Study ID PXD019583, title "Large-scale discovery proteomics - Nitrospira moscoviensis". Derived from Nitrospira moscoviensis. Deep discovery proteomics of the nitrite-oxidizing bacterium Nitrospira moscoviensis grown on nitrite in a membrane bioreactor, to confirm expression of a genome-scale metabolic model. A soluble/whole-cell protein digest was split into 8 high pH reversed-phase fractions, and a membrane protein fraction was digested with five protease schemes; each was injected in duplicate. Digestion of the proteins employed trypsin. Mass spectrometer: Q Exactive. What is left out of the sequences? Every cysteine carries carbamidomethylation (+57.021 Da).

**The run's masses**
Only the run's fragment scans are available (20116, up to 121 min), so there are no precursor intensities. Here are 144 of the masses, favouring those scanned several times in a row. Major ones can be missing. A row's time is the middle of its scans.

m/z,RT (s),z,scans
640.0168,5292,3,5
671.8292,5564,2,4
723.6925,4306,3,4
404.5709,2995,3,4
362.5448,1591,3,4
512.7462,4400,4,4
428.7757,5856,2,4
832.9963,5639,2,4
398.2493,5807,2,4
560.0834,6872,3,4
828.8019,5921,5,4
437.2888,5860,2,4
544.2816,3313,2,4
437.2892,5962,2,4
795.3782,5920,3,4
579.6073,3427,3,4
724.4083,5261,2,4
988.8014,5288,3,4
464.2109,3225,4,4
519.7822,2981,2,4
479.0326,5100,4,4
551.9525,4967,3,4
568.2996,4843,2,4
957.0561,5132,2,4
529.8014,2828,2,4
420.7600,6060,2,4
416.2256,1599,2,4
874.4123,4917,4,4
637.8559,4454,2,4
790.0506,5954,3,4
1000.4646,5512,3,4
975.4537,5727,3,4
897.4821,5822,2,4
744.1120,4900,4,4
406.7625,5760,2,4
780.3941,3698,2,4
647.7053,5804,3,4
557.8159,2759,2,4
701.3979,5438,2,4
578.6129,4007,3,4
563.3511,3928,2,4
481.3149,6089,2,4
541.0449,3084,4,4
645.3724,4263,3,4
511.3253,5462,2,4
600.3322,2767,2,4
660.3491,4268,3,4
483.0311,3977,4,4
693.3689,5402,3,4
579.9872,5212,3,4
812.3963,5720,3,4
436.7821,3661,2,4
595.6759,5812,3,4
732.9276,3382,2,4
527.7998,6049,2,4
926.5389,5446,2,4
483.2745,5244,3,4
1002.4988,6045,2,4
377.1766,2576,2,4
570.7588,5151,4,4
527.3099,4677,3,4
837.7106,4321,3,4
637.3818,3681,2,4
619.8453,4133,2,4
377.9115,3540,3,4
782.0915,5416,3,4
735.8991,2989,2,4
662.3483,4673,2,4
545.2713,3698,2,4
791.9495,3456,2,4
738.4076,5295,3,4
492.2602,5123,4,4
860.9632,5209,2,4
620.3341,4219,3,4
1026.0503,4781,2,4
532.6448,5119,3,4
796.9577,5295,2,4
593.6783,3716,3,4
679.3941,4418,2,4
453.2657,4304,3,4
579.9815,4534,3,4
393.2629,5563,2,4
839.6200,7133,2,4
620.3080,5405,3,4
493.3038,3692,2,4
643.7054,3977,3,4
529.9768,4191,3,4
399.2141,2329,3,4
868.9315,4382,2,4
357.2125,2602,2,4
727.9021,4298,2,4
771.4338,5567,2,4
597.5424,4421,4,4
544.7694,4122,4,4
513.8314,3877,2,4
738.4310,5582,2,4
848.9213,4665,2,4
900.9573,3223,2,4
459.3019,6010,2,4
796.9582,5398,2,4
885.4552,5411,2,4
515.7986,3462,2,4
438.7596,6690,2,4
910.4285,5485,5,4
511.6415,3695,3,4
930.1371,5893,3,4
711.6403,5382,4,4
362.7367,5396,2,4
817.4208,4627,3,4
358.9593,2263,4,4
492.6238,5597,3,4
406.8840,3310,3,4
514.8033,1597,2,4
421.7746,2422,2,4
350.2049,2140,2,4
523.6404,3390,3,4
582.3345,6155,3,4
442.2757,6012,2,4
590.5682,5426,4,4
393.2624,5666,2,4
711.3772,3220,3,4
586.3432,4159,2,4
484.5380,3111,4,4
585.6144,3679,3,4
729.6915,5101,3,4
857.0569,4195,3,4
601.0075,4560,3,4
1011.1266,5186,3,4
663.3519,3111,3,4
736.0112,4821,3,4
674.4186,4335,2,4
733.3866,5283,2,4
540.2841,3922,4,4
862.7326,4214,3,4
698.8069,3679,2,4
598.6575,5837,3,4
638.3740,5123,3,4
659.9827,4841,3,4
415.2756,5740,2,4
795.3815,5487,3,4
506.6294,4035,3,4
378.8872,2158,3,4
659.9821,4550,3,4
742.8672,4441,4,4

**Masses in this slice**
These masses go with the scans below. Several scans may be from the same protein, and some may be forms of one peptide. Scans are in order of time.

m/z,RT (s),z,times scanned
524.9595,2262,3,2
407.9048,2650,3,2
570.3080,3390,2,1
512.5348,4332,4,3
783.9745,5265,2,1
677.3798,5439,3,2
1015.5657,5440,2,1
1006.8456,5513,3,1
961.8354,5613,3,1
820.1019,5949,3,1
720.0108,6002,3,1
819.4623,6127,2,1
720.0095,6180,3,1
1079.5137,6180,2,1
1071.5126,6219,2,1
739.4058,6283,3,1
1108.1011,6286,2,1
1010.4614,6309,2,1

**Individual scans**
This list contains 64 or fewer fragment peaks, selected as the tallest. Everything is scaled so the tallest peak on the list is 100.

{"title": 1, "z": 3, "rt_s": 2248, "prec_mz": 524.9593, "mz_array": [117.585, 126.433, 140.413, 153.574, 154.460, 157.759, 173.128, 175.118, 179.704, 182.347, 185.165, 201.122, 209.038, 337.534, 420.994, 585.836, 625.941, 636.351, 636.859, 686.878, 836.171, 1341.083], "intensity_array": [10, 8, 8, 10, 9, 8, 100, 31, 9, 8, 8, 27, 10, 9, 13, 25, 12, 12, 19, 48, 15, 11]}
Proposed sequence: TVTTATLSGVRPVDR, 0.90
Source protein: Lipoprotein (NITMOv2_3178, A0A0K2GG27)
Assignments:
| m/z | ion |
|---|---|
| 173.128 | a2+ |
| 175.118 | y1+ |
| 201.122 | b2+ |
| 585.836 | y11++ |
| 636.351 | y12++ |
| 686.878 | y13++ |

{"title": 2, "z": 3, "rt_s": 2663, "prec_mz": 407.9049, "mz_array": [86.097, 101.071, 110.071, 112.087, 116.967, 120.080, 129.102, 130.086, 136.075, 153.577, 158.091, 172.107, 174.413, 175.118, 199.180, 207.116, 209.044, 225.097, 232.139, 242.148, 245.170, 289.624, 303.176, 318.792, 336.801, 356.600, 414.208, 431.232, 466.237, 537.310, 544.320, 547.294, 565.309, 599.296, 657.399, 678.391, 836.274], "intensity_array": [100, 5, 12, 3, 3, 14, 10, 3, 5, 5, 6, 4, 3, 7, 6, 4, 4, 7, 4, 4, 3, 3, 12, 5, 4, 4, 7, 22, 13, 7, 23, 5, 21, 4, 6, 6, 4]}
Proposed sequence: HSLGAVLLQAGR, 0.99
Source protein: Tetratricopeptide repeat protein (NITMOv2_0020, A0A0K2G6J2)
Assignments:
| m/z | ion |
|---|---|
| 86.097 | imm L/I |
| 101.071 | imm Q |
| 110.071 | imm H |
| 112.087 | imm R-NH3 |
| 158.091 | y1-NH3+ |
| 175.118 | y1+ |
| 225.097 | b2+ |
| 232.139 | y2+ |
| 242.148 | internal-LQ |
| 303.176 | y3+ |
| 414.208 | y4-NH3+ |
| 431.232 | y4+ |
| 466.237 | b5+ |
| 537.310 | a6+ |
| 544.320 | y5+ |
| 547.294 | b6-H2O+ |
| 565.309 | b6+ |
| 657.399 | y6+ |
| 678.391 | b7+ |

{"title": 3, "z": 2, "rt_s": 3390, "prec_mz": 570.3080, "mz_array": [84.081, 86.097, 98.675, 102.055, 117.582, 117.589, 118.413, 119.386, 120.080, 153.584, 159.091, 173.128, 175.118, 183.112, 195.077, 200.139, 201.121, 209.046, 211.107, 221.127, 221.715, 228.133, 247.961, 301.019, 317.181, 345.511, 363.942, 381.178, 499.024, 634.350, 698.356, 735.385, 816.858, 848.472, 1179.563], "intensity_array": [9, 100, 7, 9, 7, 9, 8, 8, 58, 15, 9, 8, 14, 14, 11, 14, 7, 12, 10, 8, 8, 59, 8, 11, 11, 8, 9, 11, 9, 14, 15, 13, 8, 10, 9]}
Proposed sequence: LNLTFAVM(ox)SK, 0.90
Source protein: Glutamine--tRNA ligase (glnS, A0A0K2GIC4)
Assignments:
| m/z | ion |
|---|---|
| 84.081 | imm K-NH3 |
| 86.097 | imm L/I |
| 120.080 | imm F |
| 200.139 | a2+ |
| 211.107 | b2-NH3+ |
| 228.133 | b2+ |
| 317.181 | y3-CH4SO+ |
| 381.178 | y3+ |
| 698.356 | y6+ |

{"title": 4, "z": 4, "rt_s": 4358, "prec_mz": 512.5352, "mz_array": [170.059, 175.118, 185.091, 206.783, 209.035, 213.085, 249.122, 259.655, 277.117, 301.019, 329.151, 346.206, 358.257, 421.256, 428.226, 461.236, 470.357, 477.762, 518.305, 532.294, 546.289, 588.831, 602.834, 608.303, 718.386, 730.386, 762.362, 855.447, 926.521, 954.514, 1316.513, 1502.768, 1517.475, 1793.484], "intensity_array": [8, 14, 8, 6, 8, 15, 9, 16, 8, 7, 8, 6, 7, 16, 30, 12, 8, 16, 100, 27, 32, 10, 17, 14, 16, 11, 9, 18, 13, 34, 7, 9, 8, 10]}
Proposed sequence: RGDLYLHVHILPDPVFR, 0.99
Source protein: Chaperone protein DnaJ (dnaJ, A0A0K2GHP4)
Assignments:
| m/z | ion |
|---|---|
| 175.118 | y1+ |
| 185.091 | internal-PD-CO |
| 213.085 | internal-PD |
| 259.655 | y4++ |
| 329.151 | b3+ |
| 421.256 | y3+ |
| 428.226 | b7++ |
| 477.762 | b8++ |
| 518.305 | y4+ |
| 546.289 | b9++ |
| 602.834 | b10++ |
| 718.386 | b6+ |
| 730.386 | y6+ |
| 855.447 | b7+ |
| 926.521 | a8+ |
| 954.514 | b8+ |
Looks chimeric with: HHAPYGVFEGMTIFDAGAK [z=4] - y4+ 346.206, y5+ 461.236, y6+ 608.303, b7+ 762.362

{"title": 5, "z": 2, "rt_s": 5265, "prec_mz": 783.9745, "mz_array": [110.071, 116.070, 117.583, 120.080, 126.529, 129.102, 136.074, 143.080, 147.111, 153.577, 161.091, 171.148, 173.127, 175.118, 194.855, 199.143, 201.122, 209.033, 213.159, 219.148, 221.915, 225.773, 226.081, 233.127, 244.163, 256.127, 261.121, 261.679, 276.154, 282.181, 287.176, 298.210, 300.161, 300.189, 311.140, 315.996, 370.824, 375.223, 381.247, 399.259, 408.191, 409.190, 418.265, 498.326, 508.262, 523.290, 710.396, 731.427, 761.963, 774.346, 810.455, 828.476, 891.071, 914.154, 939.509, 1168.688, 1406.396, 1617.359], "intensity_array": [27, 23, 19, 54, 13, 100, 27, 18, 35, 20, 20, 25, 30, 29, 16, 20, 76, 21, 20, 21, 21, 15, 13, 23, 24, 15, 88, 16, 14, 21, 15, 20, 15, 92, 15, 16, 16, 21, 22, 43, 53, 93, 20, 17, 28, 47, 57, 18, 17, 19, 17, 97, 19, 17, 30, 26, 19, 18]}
Proposed sequence: SLVVVLQPLAESALK, 0.99
Source protein: Replication-associated recombination protein A (NITMOv2_4058, A0A0K2GIL3)
Assignments:
| m/z | ion |
|---|---|
| 129.102 | y1-H2O+ |
| 147.111 | y1+ |
| 173.127 | a2+ |
| 201.122 | b2+ |
| 282.181 | b3-H2O+ |
| 298.210 | internal-VVV |
| 300.189 | b3+ |
| 381.247 | b4-H2O+ |
| 399.259 | b4+ |
| 418.265 | y4+ |
| 498.326 | b5+ |
| 731.427 | y7+ |
| 828.476 | y8+ |
| 939.509 | y9-NH3+ |
| 1168.688 | y11+ |

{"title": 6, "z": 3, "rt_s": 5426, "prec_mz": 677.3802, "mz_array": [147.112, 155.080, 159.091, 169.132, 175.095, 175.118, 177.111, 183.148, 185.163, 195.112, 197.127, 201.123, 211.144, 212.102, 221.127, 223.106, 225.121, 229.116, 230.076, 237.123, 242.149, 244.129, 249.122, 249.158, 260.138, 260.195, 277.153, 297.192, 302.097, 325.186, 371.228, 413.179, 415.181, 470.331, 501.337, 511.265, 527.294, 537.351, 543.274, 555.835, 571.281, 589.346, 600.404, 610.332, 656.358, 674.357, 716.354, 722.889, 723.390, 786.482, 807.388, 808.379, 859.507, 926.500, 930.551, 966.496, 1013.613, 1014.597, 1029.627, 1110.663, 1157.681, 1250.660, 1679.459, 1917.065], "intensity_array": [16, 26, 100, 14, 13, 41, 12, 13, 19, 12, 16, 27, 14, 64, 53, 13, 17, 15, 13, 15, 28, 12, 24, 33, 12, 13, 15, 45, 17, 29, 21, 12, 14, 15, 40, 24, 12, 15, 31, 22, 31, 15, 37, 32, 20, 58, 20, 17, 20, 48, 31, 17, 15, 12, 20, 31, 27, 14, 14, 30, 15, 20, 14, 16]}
Proposed sequence: TYKDGELLPGGIWVIQLK, 0.90
Source protein: Metallo-beta-lactamase domain-containing protein (NITMOv2_1319, A0A0K2GAX6)
Assignments:
| m/z | ion |
|---|---|
| 147.112 | y1+ |
| 159.091 | imm W |
| 212.102 | internal-PGG |
| 237.123 | a2+ |
| 260.195 | y2+ |
| 302.097 | internal-DGE |
| 325.186 | internal-LPGG |
| 371.228 | y3-NH3+ |
| 415.181 | internal-DGEL |
| 501.337 | y4+ |
| 511.265 | internal-PGGIW |
| 527.294 | internal-WVIQ |
| 555.835 | y10++ |
| 589.346 | y16+++ |
| 600.404 | y5+ |
| 610.332 | internal-PGGIWV |
| 786.482 | y6+ |
| 807.388 | b7+ |
| 1013.613 | y9+ |
| 1110.663 | y10+ |

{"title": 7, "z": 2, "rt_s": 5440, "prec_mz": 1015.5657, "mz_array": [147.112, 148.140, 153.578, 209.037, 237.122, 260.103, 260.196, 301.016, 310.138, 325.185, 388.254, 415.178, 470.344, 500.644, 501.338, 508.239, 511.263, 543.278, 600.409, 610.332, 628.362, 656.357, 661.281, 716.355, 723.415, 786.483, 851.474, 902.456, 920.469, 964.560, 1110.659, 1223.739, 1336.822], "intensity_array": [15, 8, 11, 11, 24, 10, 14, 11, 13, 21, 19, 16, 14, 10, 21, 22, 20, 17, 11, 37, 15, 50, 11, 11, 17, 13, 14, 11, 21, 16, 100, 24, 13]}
The same neutral mass as scan 6, in a different charge state and at about the same time. The peaks in common include scan 6's y1+, y2+, y4+, y5+, y6+ and y10+.
Proposed sequence: TYKDGELLPGGIWVIQLK, 0.99
Source protein: Metallo-beta-lactamase domain-containing protein (NITMOv2_1319, A0A0K2GAX6)
Assignments:
| m/z | ion |
|---|---|
| 147.112 | y1+ |
| 237.122 | a2+ |
| 260.196 | y2+ |
| 325.185 | internal-LPGG |
| 388.254 | y3+ |
| 415.178 | internal-DGEL |
| 501.338 | y4+ |
| 508.239 | b4+ |
| 511.263 | internal-PGGIW |
| 600.409 | y5+ |
| 610.332 | internal-PGGIWV |
| 786.483 | y6+ |
| 902.456 | b8-H2O+ |
| 920.469 | b8+ |
| 1110.659 | y10+ |
| 1223.739 | y11+ |
| 1336.822 | y12+ |

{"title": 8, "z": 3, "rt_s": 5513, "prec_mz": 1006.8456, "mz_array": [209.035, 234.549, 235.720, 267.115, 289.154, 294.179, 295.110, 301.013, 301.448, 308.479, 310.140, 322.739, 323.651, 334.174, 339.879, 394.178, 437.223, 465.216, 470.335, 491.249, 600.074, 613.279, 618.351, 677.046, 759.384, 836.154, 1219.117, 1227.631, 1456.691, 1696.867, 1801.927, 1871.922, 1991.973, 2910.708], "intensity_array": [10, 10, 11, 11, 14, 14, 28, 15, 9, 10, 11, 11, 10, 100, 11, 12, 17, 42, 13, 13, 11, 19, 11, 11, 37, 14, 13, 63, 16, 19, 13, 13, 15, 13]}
Proposed sequence: no confident match

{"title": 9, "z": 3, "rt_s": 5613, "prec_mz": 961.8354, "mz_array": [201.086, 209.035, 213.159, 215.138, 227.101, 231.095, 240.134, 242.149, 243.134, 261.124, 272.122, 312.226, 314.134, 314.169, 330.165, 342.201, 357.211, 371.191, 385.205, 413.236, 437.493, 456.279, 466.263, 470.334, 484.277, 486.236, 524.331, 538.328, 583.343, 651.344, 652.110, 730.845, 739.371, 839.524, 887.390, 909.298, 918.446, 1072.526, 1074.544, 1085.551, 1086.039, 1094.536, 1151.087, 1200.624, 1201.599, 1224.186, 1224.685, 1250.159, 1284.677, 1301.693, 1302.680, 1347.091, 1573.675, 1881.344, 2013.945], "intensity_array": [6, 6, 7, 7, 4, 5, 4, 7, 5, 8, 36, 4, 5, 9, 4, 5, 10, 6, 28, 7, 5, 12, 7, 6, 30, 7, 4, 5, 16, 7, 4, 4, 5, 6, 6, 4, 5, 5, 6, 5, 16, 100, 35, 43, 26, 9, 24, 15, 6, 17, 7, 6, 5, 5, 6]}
Proposed sequence: AAELVVLPGTVMSAAGDTMTEGGALPIRR, 0.90
Source protein: Bifunctional IPC transferase and DIPP synthase (NITMOv2_0605, A0A0K2G7U2)
Assignments:
| m/z | ion |
|---|---|
| 201.086 | internal-AE |
| 213.159 | internal-LV |
| 215.138 | internal-EL-CO |
| 231.095 | internal-TE |
| 242.149 | internal-GAL |
| 243.134 | internal-EL |
| 272.122 | b3+ |
| 312.226 | internal-LVV |
| 314.169 | internal-AEL |
| 342.201 | internal-ELV |
| 357.211 | a4+ |
| 385.205 | b4+ |
| 413.236 | internal-AELV |
| 456.279 | a5+ |
| 466.263 | b5-H2O+ |
| 484.277 | b5+ |
| 486.236 | internal-PGTVM |
| 524.331 | y4-NH3+ |
| 583.343 | b6+ |
| 651.344 | y12++ |
| 839.524 | y8+ |
| 1085.551 | y22-H2O++ |
| 1086.039 | y22-NH3++ |
| 1094.536 | y22++ |
| 1151.087 | y23++ |
| 1200.624 | y24++ |
| 1250.159 | y25++ |
| 1284.677 | y12-NH3+ |
| 1301.693 | y12+ |

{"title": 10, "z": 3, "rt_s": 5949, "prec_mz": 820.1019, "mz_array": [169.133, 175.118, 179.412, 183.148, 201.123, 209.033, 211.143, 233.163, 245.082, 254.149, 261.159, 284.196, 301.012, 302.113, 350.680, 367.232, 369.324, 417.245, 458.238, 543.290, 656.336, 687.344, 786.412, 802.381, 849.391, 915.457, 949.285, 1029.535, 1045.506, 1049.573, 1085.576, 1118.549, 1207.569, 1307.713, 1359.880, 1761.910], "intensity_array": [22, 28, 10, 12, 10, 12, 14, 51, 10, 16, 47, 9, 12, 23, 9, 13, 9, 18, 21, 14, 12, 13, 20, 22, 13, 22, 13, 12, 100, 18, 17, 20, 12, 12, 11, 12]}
Proposed sequence: DVHHALEILGLTLPVTSEDLER as its M+1 isotope, 0.90
Source protein: HEPN domain-containing protein (NITMOv2_1730, A0A0K2GB27)
Assignments:
| m/z | ion |
|---|---|
| 175.118 | y1+ |
| 284.196 | internal-ILG |
| 417.245 | y3+ |
| 458.238 | b8++ |
| 543.290 | b10++ |
| 802.381 | b7+ |
| 849.391 | y7+ |
| 915.457 | b8+ |
| 1045.506 | y9+ |
| 1085.576 | b10+ |

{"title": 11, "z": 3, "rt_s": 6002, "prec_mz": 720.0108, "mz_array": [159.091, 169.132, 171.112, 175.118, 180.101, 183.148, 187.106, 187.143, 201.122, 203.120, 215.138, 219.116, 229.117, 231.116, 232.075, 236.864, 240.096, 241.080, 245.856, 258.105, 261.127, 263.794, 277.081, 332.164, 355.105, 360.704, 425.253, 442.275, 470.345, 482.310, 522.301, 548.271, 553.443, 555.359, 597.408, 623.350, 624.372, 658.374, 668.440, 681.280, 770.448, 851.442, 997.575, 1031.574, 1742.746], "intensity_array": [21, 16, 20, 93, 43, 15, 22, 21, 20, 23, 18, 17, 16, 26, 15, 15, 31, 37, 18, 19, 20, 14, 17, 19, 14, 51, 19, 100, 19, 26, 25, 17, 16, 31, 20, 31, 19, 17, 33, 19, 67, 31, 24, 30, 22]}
Proposed sequence: MVTLM(ox)ESIEEQMPTSLFR, 0.85 / another sequence or form, 0.15
Source protein: Cell division protein ZapA (NITMOv2_4172, A0A0K2GIV8)
Assignments:
| m/z | ion |
|---|---|
| 175.118 | y1+ |
| 203.120 | a2+ |
| 231.116 | b2+ |
| 332.164 | b3+ |
| 360.704 | y6++ |
| 522.301 | y4+ |
| 623.350 | y5+ |
| 851.442 | y7+ |

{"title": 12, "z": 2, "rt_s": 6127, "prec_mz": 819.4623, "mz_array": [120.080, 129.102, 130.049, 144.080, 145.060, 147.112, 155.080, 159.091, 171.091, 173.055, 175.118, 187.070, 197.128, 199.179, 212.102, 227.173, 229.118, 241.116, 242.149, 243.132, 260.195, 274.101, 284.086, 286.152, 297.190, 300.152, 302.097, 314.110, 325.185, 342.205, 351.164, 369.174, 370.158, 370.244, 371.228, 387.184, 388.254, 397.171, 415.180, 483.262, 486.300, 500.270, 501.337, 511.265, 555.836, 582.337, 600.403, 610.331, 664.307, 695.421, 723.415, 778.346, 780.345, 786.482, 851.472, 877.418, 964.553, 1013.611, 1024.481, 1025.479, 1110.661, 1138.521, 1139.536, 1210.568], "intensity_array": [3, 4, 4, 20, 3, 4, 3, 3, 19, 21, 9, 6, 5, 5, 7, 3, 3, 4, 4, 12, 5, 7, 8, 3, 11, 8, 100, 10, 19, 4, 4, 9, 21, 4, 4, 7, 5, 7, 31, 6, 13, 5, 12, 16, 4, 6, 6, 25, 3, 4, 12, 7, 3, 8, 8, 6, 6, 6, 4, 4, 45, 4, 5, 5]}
Relative to scan 7, the neutral mass is about 392.21 Da lighter. Recurring here: scan 7's y1+, y2+, y3+, y4+, y5+, y6+ and y10+.
Proposed sequence: DGELLPGGIWVIQLK, 0.99
Source protein: Metallo-beta-lactamase domain-containing protein (NITMOv2_1319, A0A0K2GAX6)
Assignments:
| m/z | ion |
|---|---|
| 129.102 | y1-H2O+ |
| 145.060 | a2+ |
| 147.112 | y1+ |
| 155.080 | internal-PG |
| 159.091 | imm W |
| 173.055 | b2+ |
| 187.070 | internal-GE |
| 199.179 | internal-LL-CO |
| 212.102 | internal-PGG |
| 227.173 | internal-LL |
| 242.149 | internal-IQ |
| 243.132 | internal-EL |
| 260.195 | y2+ |
| 274.101 | a3+ |
| 284.086 | b3-H2O+ |
| 286.152 | internal-WV |
| 300.152 | internal-GEL |
| 302.097 | b3+ |
| 325.185 | internal-LPGG |
| 370.244 | y3-H2O+ |
| 371.228 | y3-NH3+ |
| 387.184 | a4+ |
| 388.254 | y3+ |
| 397.171 | b4-H2O+ |
| 415.180 | b4+ |
| 501.337 | y4+ |
| 511.265 | internal-PGGIW |
| 555.836 | y10++ |
| 600.403 | y5+ |
| 610.331 | internal-PGGIWV |
| 786.482 | y6+ |
| 1013.611 | y9+ |
| 1110.661 | y10+ |

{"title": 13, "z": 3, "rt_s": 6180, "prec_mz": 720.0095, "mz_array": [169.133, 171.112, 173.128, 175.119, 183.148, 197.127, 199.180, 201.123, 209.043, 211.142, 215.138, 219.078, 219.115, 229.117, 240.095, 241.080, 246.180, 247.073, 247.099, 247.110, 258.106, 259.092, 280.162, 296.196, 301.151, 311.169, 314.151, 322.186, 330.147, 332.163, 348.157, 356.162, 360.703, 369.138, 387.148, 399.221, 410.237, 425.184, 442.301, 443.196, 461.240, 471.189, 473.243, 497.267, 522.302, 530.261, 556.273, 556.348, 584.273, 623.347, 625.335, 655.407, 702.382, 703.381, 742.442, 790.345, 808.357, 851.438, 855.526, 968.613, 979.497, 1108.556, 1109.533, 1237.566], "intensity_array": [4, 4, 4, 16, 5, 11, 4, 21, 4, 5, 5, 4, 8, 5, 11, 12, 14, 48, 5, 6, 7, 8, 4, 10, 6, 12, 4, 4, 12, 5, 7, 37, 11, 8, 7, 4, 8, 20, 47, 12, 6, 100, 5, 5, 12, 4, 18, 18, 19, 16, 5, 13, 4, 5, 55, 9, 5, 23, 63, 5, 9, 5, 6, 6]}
Same precursor as scan 11, but 3 min later. A modification may sit on another residue here, which would move the fragments between the two sites. Shared peaks include that scan's y1+, y4+, y5+, y6++ and y7+.
Proposed sequence: M(ox)VTLMESIEEQMPTSLFR, 0.98
Source protein: Cell division protein ZapA (NITMOv2_4172, A0A0K2GIV8)
Assignments:
| m/z | ion |
|---|---|
| 175.119 | y1+ |
| 219.115 | a2+ |
| 247.110 | b2+ |
| 322.186 | y2+ |
| 330.147 | b3-H2O+ |
| 348.157 | b3+ |
| 360.703 | y6++ |
| 461.240 | b4+ |
| 522.302 | y4+ |
| 623.347 | y5+ |
| 702.382 | y6-H2O+ |
| 703.381 | y6-NH3+ |
| 790.345 | b7-H2O+ |
| 808.357 | b7+ |
| 851.438 | y7+ |
| 979.497 | y8+ |

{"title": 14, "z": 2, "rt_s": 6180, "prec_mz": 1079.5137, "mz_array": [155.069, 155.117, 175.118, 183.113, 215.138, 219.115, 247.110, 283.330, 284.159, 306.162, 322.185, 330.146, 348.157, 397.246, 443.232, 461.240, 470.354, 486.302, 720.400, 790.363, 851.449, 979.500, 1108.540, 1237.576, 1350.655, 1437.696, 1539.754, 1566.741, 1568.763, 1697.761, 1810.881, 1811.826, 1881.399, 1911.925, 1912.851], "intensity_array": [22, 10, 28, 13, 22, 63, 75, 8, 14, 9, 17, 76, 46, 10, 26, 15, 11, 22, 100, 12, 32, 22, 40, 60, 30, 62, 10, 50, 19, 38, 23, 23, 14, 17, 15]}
The same neutral mass as scan 13, in a different charge state and at about the same time. Recurring here: scan 13's b2+, b3+, b4+, y1+, y2+, y7+ and y8+.
Proposed sequence: M(ox)VTLMESIEEQMPTSLFR, 0.99
Source protein: Cell division protein ZapA (NITMOv2_4172, A0A0K2GIV8)
Assignments:
| m/z | ion |
|---|---|
| 175.118 | y1+ |
| 183.113 | b2-CH4SO+ |
| 215.138 | internal-TL |
| 219.115 | a2+ |
| 247.110 | b2+ |
| 284.159 | b3-CH4SO+ |
| 322.185 | y2+ |
| 330.146 | b3-H2O+ |
| 348.157 | b3+ |
| 397.246 | b4-CH4SO+ |
| 443.232 | b4-H2O+ |
| 461.240 | b4+ |
| 720.400 | y6+ |
| 851.449 | y7+ |
| 979.500 | y8+ |
| 1108.540 | y9+ |
| 1237.576 | y10+ |
| 1350.655 | y11+ |
| 1437.696 | y12+ |
| 1566.741 | y13+ |
| 1697.761 | y14+ |
| 1810.881 | y15+ |
| 1911.925 | y16+ |

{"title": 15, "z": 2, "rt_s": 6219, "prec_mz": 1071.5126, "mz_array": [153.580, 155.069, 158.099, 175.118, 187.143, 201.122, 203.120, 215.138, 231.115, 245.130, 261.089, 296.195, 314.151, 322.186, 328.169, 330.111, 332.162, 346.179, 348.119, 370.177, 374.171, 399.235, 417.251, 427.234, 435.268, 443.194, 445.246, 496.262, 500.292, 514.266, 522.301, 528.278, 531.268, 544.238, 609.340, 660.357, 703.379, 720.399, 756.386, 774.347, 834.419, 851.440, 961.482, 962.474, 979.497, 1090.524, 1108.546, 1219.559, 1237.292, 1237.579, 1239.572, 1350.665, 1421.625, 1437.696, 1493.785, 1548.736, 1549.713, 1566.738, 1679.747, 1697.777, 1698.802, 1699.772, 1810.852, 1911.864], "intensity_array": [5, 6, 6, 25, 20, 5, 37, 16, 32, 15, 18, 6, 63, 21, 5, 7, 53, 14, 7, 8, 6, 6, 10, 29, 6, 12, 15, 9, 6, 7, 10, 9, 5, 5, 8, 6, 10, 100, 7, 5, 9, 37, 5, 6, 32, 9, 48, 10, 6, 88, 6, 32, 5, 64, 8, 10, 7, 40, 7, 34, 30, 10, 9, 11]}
Against scan 13, this peptide measures about 16.00 Da lighter. Recurring here: that scan's y1+, y2+, y4+, y7+ and y8+. Shifted by that mass: that scan's b2+ to 231.115, b3+ to 332.162, b4+ to 445.246.
Proposed sequence: MVTLMESIEEQMPTSLFR, 0.99
Source protein: Cell division protein ZapA (NITMOv2_4172, A0A0K2GIV8)
Assignments:
| m/z | ion |
|---|---|
| 175.118 | y1+ |
| 187.143 | internal-TL-CO |
| 201.122 | internal-VT |
| 203.120 | a2+ |
| 215.138 | internal-TL |
| 231.115 | b2+ |
| 245.130 | internal-LM |
| 261.089 | internal-ME |
| 314.151 | b3-H2O+ |
| 322.186 | y2+ |
| 328.169 | internal-TLM-H2O |
| 330.111 | internal-MES-H2O |
| 332.162 | b3+ |
| 346.179 | internal-TLM |
| 348.119 | internal-MES |
| 374.171 | internal-LME |
| 417.251 | a4+ |
| 427.234 | b4-H2O+ |
| 435.268 | y3+ |
| 445.246 | b4+ |
| 522.301 | y4+ |
| 703.379 | y6-NH3+ |
| 720.399 | y6+ |
| 774.347 | b7-H2O+ |
| 834.419 | y7-NH3+ |
| 851.440 | y7+ |
| 961.482 | y8-H2O+ |
| 962.474 | y8-NH3+ |
| 979.497 | y8+ |
| 1090.524 | y9-H2O+ |
| 1108.546 | y9+ |
| 1237.579 | y10+ |
| 1350.665 | y11+ |
| 1437.696 | y12+ |
| 1548.736 | y13-H2O+ |
| 1549.713 | y13-NH3+ |
| 1566.738 | y13+ |
| 1697.777 | y14+ |
| 1810.852 | y15+ |

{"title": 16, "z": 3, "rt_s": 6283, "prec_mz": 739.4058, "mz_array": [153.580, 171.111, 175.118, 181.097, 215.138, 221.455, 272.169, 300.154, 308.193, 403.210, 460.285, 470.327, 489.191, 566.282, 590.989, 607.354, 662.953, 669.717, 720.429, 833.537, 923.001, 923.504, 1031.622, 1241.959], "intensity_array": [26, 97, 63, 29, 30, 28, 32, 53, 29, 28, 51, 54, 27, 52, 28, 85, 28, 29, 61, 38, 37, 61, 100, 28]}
Proposed sequence: AVEAPPLEEFTPTLLFALTR as its M+1 isotope, 0.90
Source protein: Tetratricopeptide repeat protein (NITMOv2_0020, A0A0K2G6J2)
Assignments:
| m/z | ion |
|---|---|
| 171.111 | b2+ |
| 175.118 | y1+ |
| 215.138 | internal-TL |
| 300.154 | b3+ |
| 308.193 | internal-PPL |
| 460.285 | y4+ |
| 566.282 | internal-PPLEE |
| 607.354 | y5+ |
| 720.429 | y6+ |
| 923.001 | y16++ |
| 923.504 | y16++ iso1 |
| 1031.622 | y9+ |

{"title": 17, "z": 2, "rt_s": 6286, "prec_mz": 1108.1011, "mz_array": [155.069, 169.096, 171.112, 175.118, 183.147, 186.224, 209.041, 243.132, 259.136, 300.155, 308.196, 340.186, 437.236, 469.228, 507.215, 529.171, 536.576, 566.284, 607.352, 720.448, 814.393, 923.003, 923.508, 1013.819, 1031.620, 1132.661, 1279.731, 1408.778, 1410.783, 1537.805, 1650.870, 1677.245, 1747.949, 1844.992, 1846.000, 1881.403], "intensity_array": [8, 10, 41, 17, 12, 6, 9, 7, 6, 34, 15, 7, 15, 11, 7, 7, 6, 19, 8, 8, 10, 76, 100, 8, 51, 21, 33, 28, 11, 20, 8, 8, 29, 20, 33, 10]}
Proposed sequence: AVEAPPLEEFTPTLLFALTR, 0.99
Source protein: Tetratricopeptide repeat protein (NITMOv2_0020, A0A0K2G6J2)
Assignments:
| m/z | ion |
|---|---|
| 169.096 | internal-AP |
| 171.112 | b2+ |
| 175.118 | y1+ |
| 243.132 | internal-LE |
| 259.136 | y2-NH3+ |
| 300.155 | b3+ |
| 308.196 | internal-PPL |
| 340.186 | internal-PLE |
| 437.236 | internal-PPLE |
| 469.228 | internal-PLEE |
| 607.352 | y5+ |
| 923.003 | y16++ |
| 923.508 | y16++ iso1 |
| 1031.620 | y9+ |
| 1132.661 | y10+ |
| 1279.731 | y11+ |
| 1408.778 | y12+ |
| 1537.805 | y13+ |
| 1747.949 | y15+ |
| 1844.992 | y16+ |
| 1846.000 | y16+ iso1 |

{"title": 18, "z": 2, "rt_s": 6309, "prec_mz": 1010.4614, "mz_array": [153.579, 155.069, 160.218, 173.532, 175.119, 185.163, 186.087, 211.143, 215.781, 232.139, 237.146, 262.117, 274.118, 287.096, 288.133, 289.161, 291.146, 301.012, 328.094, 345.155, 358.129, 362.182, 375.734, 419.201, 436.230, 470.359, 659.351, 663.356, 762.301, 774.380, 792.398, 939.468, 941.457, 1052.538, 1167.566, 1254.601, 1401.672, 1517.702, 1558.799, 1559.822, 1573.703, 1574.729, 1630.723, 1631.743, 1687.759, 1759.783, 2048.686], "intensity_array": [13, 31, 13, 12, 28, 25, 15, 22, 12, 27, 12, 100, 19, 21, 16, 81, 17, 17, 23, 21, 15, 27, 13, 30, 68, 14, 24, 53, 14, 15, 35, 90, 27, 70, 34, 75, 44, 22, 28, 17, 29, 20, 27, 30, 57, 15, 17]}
Proposed sequence: GGFAGGGDFSDIFENLFGGR, 0.99
Source protein: Chaperone protein DnaJ (dnaJ, A0A0K2GHP4)
Assignments:
| m/z | ion |
|---|---|
| 175.119 | y1+ |
| 186.087 | internal-AGG |
| 232.139 | y2+ |
| 262.117 | b3+ |
| 287.096 | internal-GGGD |
| 289.161 | y3+ |
| 419.201 | y4-NH3+ |
| 436.230 | y4+ |
| 663.356 | y6+ |
| 774.380 | y7-H2O+ |
| 792.398 | y7+ |
| 939.468 | y8+ |
| 1052.538 | y9+ |
| 1167.566 | y10+ |
| 1254.601 | y11+ |
| 1401.672 | y12+ |
| 1573.703 | y14+ |
| 1630.723 | y15+ |
| 1687.759 | y16+ |

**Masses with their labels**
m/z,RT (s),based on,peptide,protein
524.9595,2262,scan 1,TVTTATLSGVRPVDR,Lipoprotein (A0A0K2GG27)
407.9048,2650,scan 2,HSLGAVLLQAGR,Tetratricopeptide repeat protein (A0A0K2G6J2)
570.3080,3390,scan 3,LNLTFAVM(ox)SK,glnS
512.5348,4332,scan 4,RGDLYLHVHILPDPVFR,dnaJ
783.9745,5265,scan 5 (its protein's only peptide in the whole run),SLVVVLQPLAESALK,Replication-associated recombination protein A (A0A0K2GIL3) (rests on one peptide)
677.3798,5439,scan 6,TYKDGELLPGGIWVIQLK,Metallo-beta-lactamase domain-containing protein (A0A0K2GAX6)
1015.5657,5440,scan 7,TYKDGELLPGGIWVIQLK,Metallo-beta-lactamase domain-containing protein (A0A0K2GAX6)
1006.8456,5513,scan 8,not assigned,-
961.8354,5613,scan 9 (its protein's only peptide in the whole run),AAELVVLPGTVMSAAGDTMTEGGALPIRR,Bifunctional IPC transferase and DIPP synthase (A0A0K2G7U2) (rests on one peptide)
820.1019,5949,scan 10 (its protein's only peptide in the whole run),DVHHALEILGLTLPVTSEDLER as its M+1 isotope,HEPN domain-containing protein (A0A0K2GB27) (rests on one peptide)
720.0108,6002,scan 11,MVTLM(ox)ESIEEQMPTSLFR,Cell division protein ZapA (A0A0K2GIV8)
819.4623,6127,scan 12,DGELLPGGIWVIQLK,Metallo-beta-lactamase domain-containing protein (A0A0K2GAX6)
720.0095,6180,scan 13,M(ox)VTLMESIEEQMPTSLFR,Cell division protein ZapA (A0A0K2GIV8)
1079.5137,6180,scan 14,M(ox)VTLMESIEEQMPTSLFR,Cell division protein ZapA (A0A0K2GIV8)
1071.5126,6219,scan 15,MVTLMESIEEQMPTSLFR,Cell division protein ZapA (A0A0K2GIV8)
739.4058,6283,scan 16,AVEAPPLEEFTPTLLFALTR as its M+1 isotope,Tetratricopeptide repeat protein (A0A0K2G6J2)
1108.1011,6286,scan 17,AVEAPPLEEFTPTLLFALTR,Tetratricopeptide repeat protein (A0A0K2G6J2)
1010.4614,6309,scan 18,GGFAGGGDFSDIFENLFGGR,dnaJ

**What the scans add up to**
- Scans 2, 16 and 17: 2 peptides of Tetratricopeptide repeat protein (NITMOv2_0020, A0A0K2G6J2). These scans cover residues 348-367 and 486-497 of its 558 residues.
- Scans 4 and 18: 2 peptides of Chaperone protein DnaJ (dnaJ, A0A0K2GHP4). These scans cover residues 104-123 and 224-240 of its 345 residues.
- Scans 6, 7 and 12: 2 peptides of Metallo-beta-lactamase domain-containing protein (NITMOv2_1319, A0A0K2GAX6). These scans cover residues 97-114 of its 198 residues.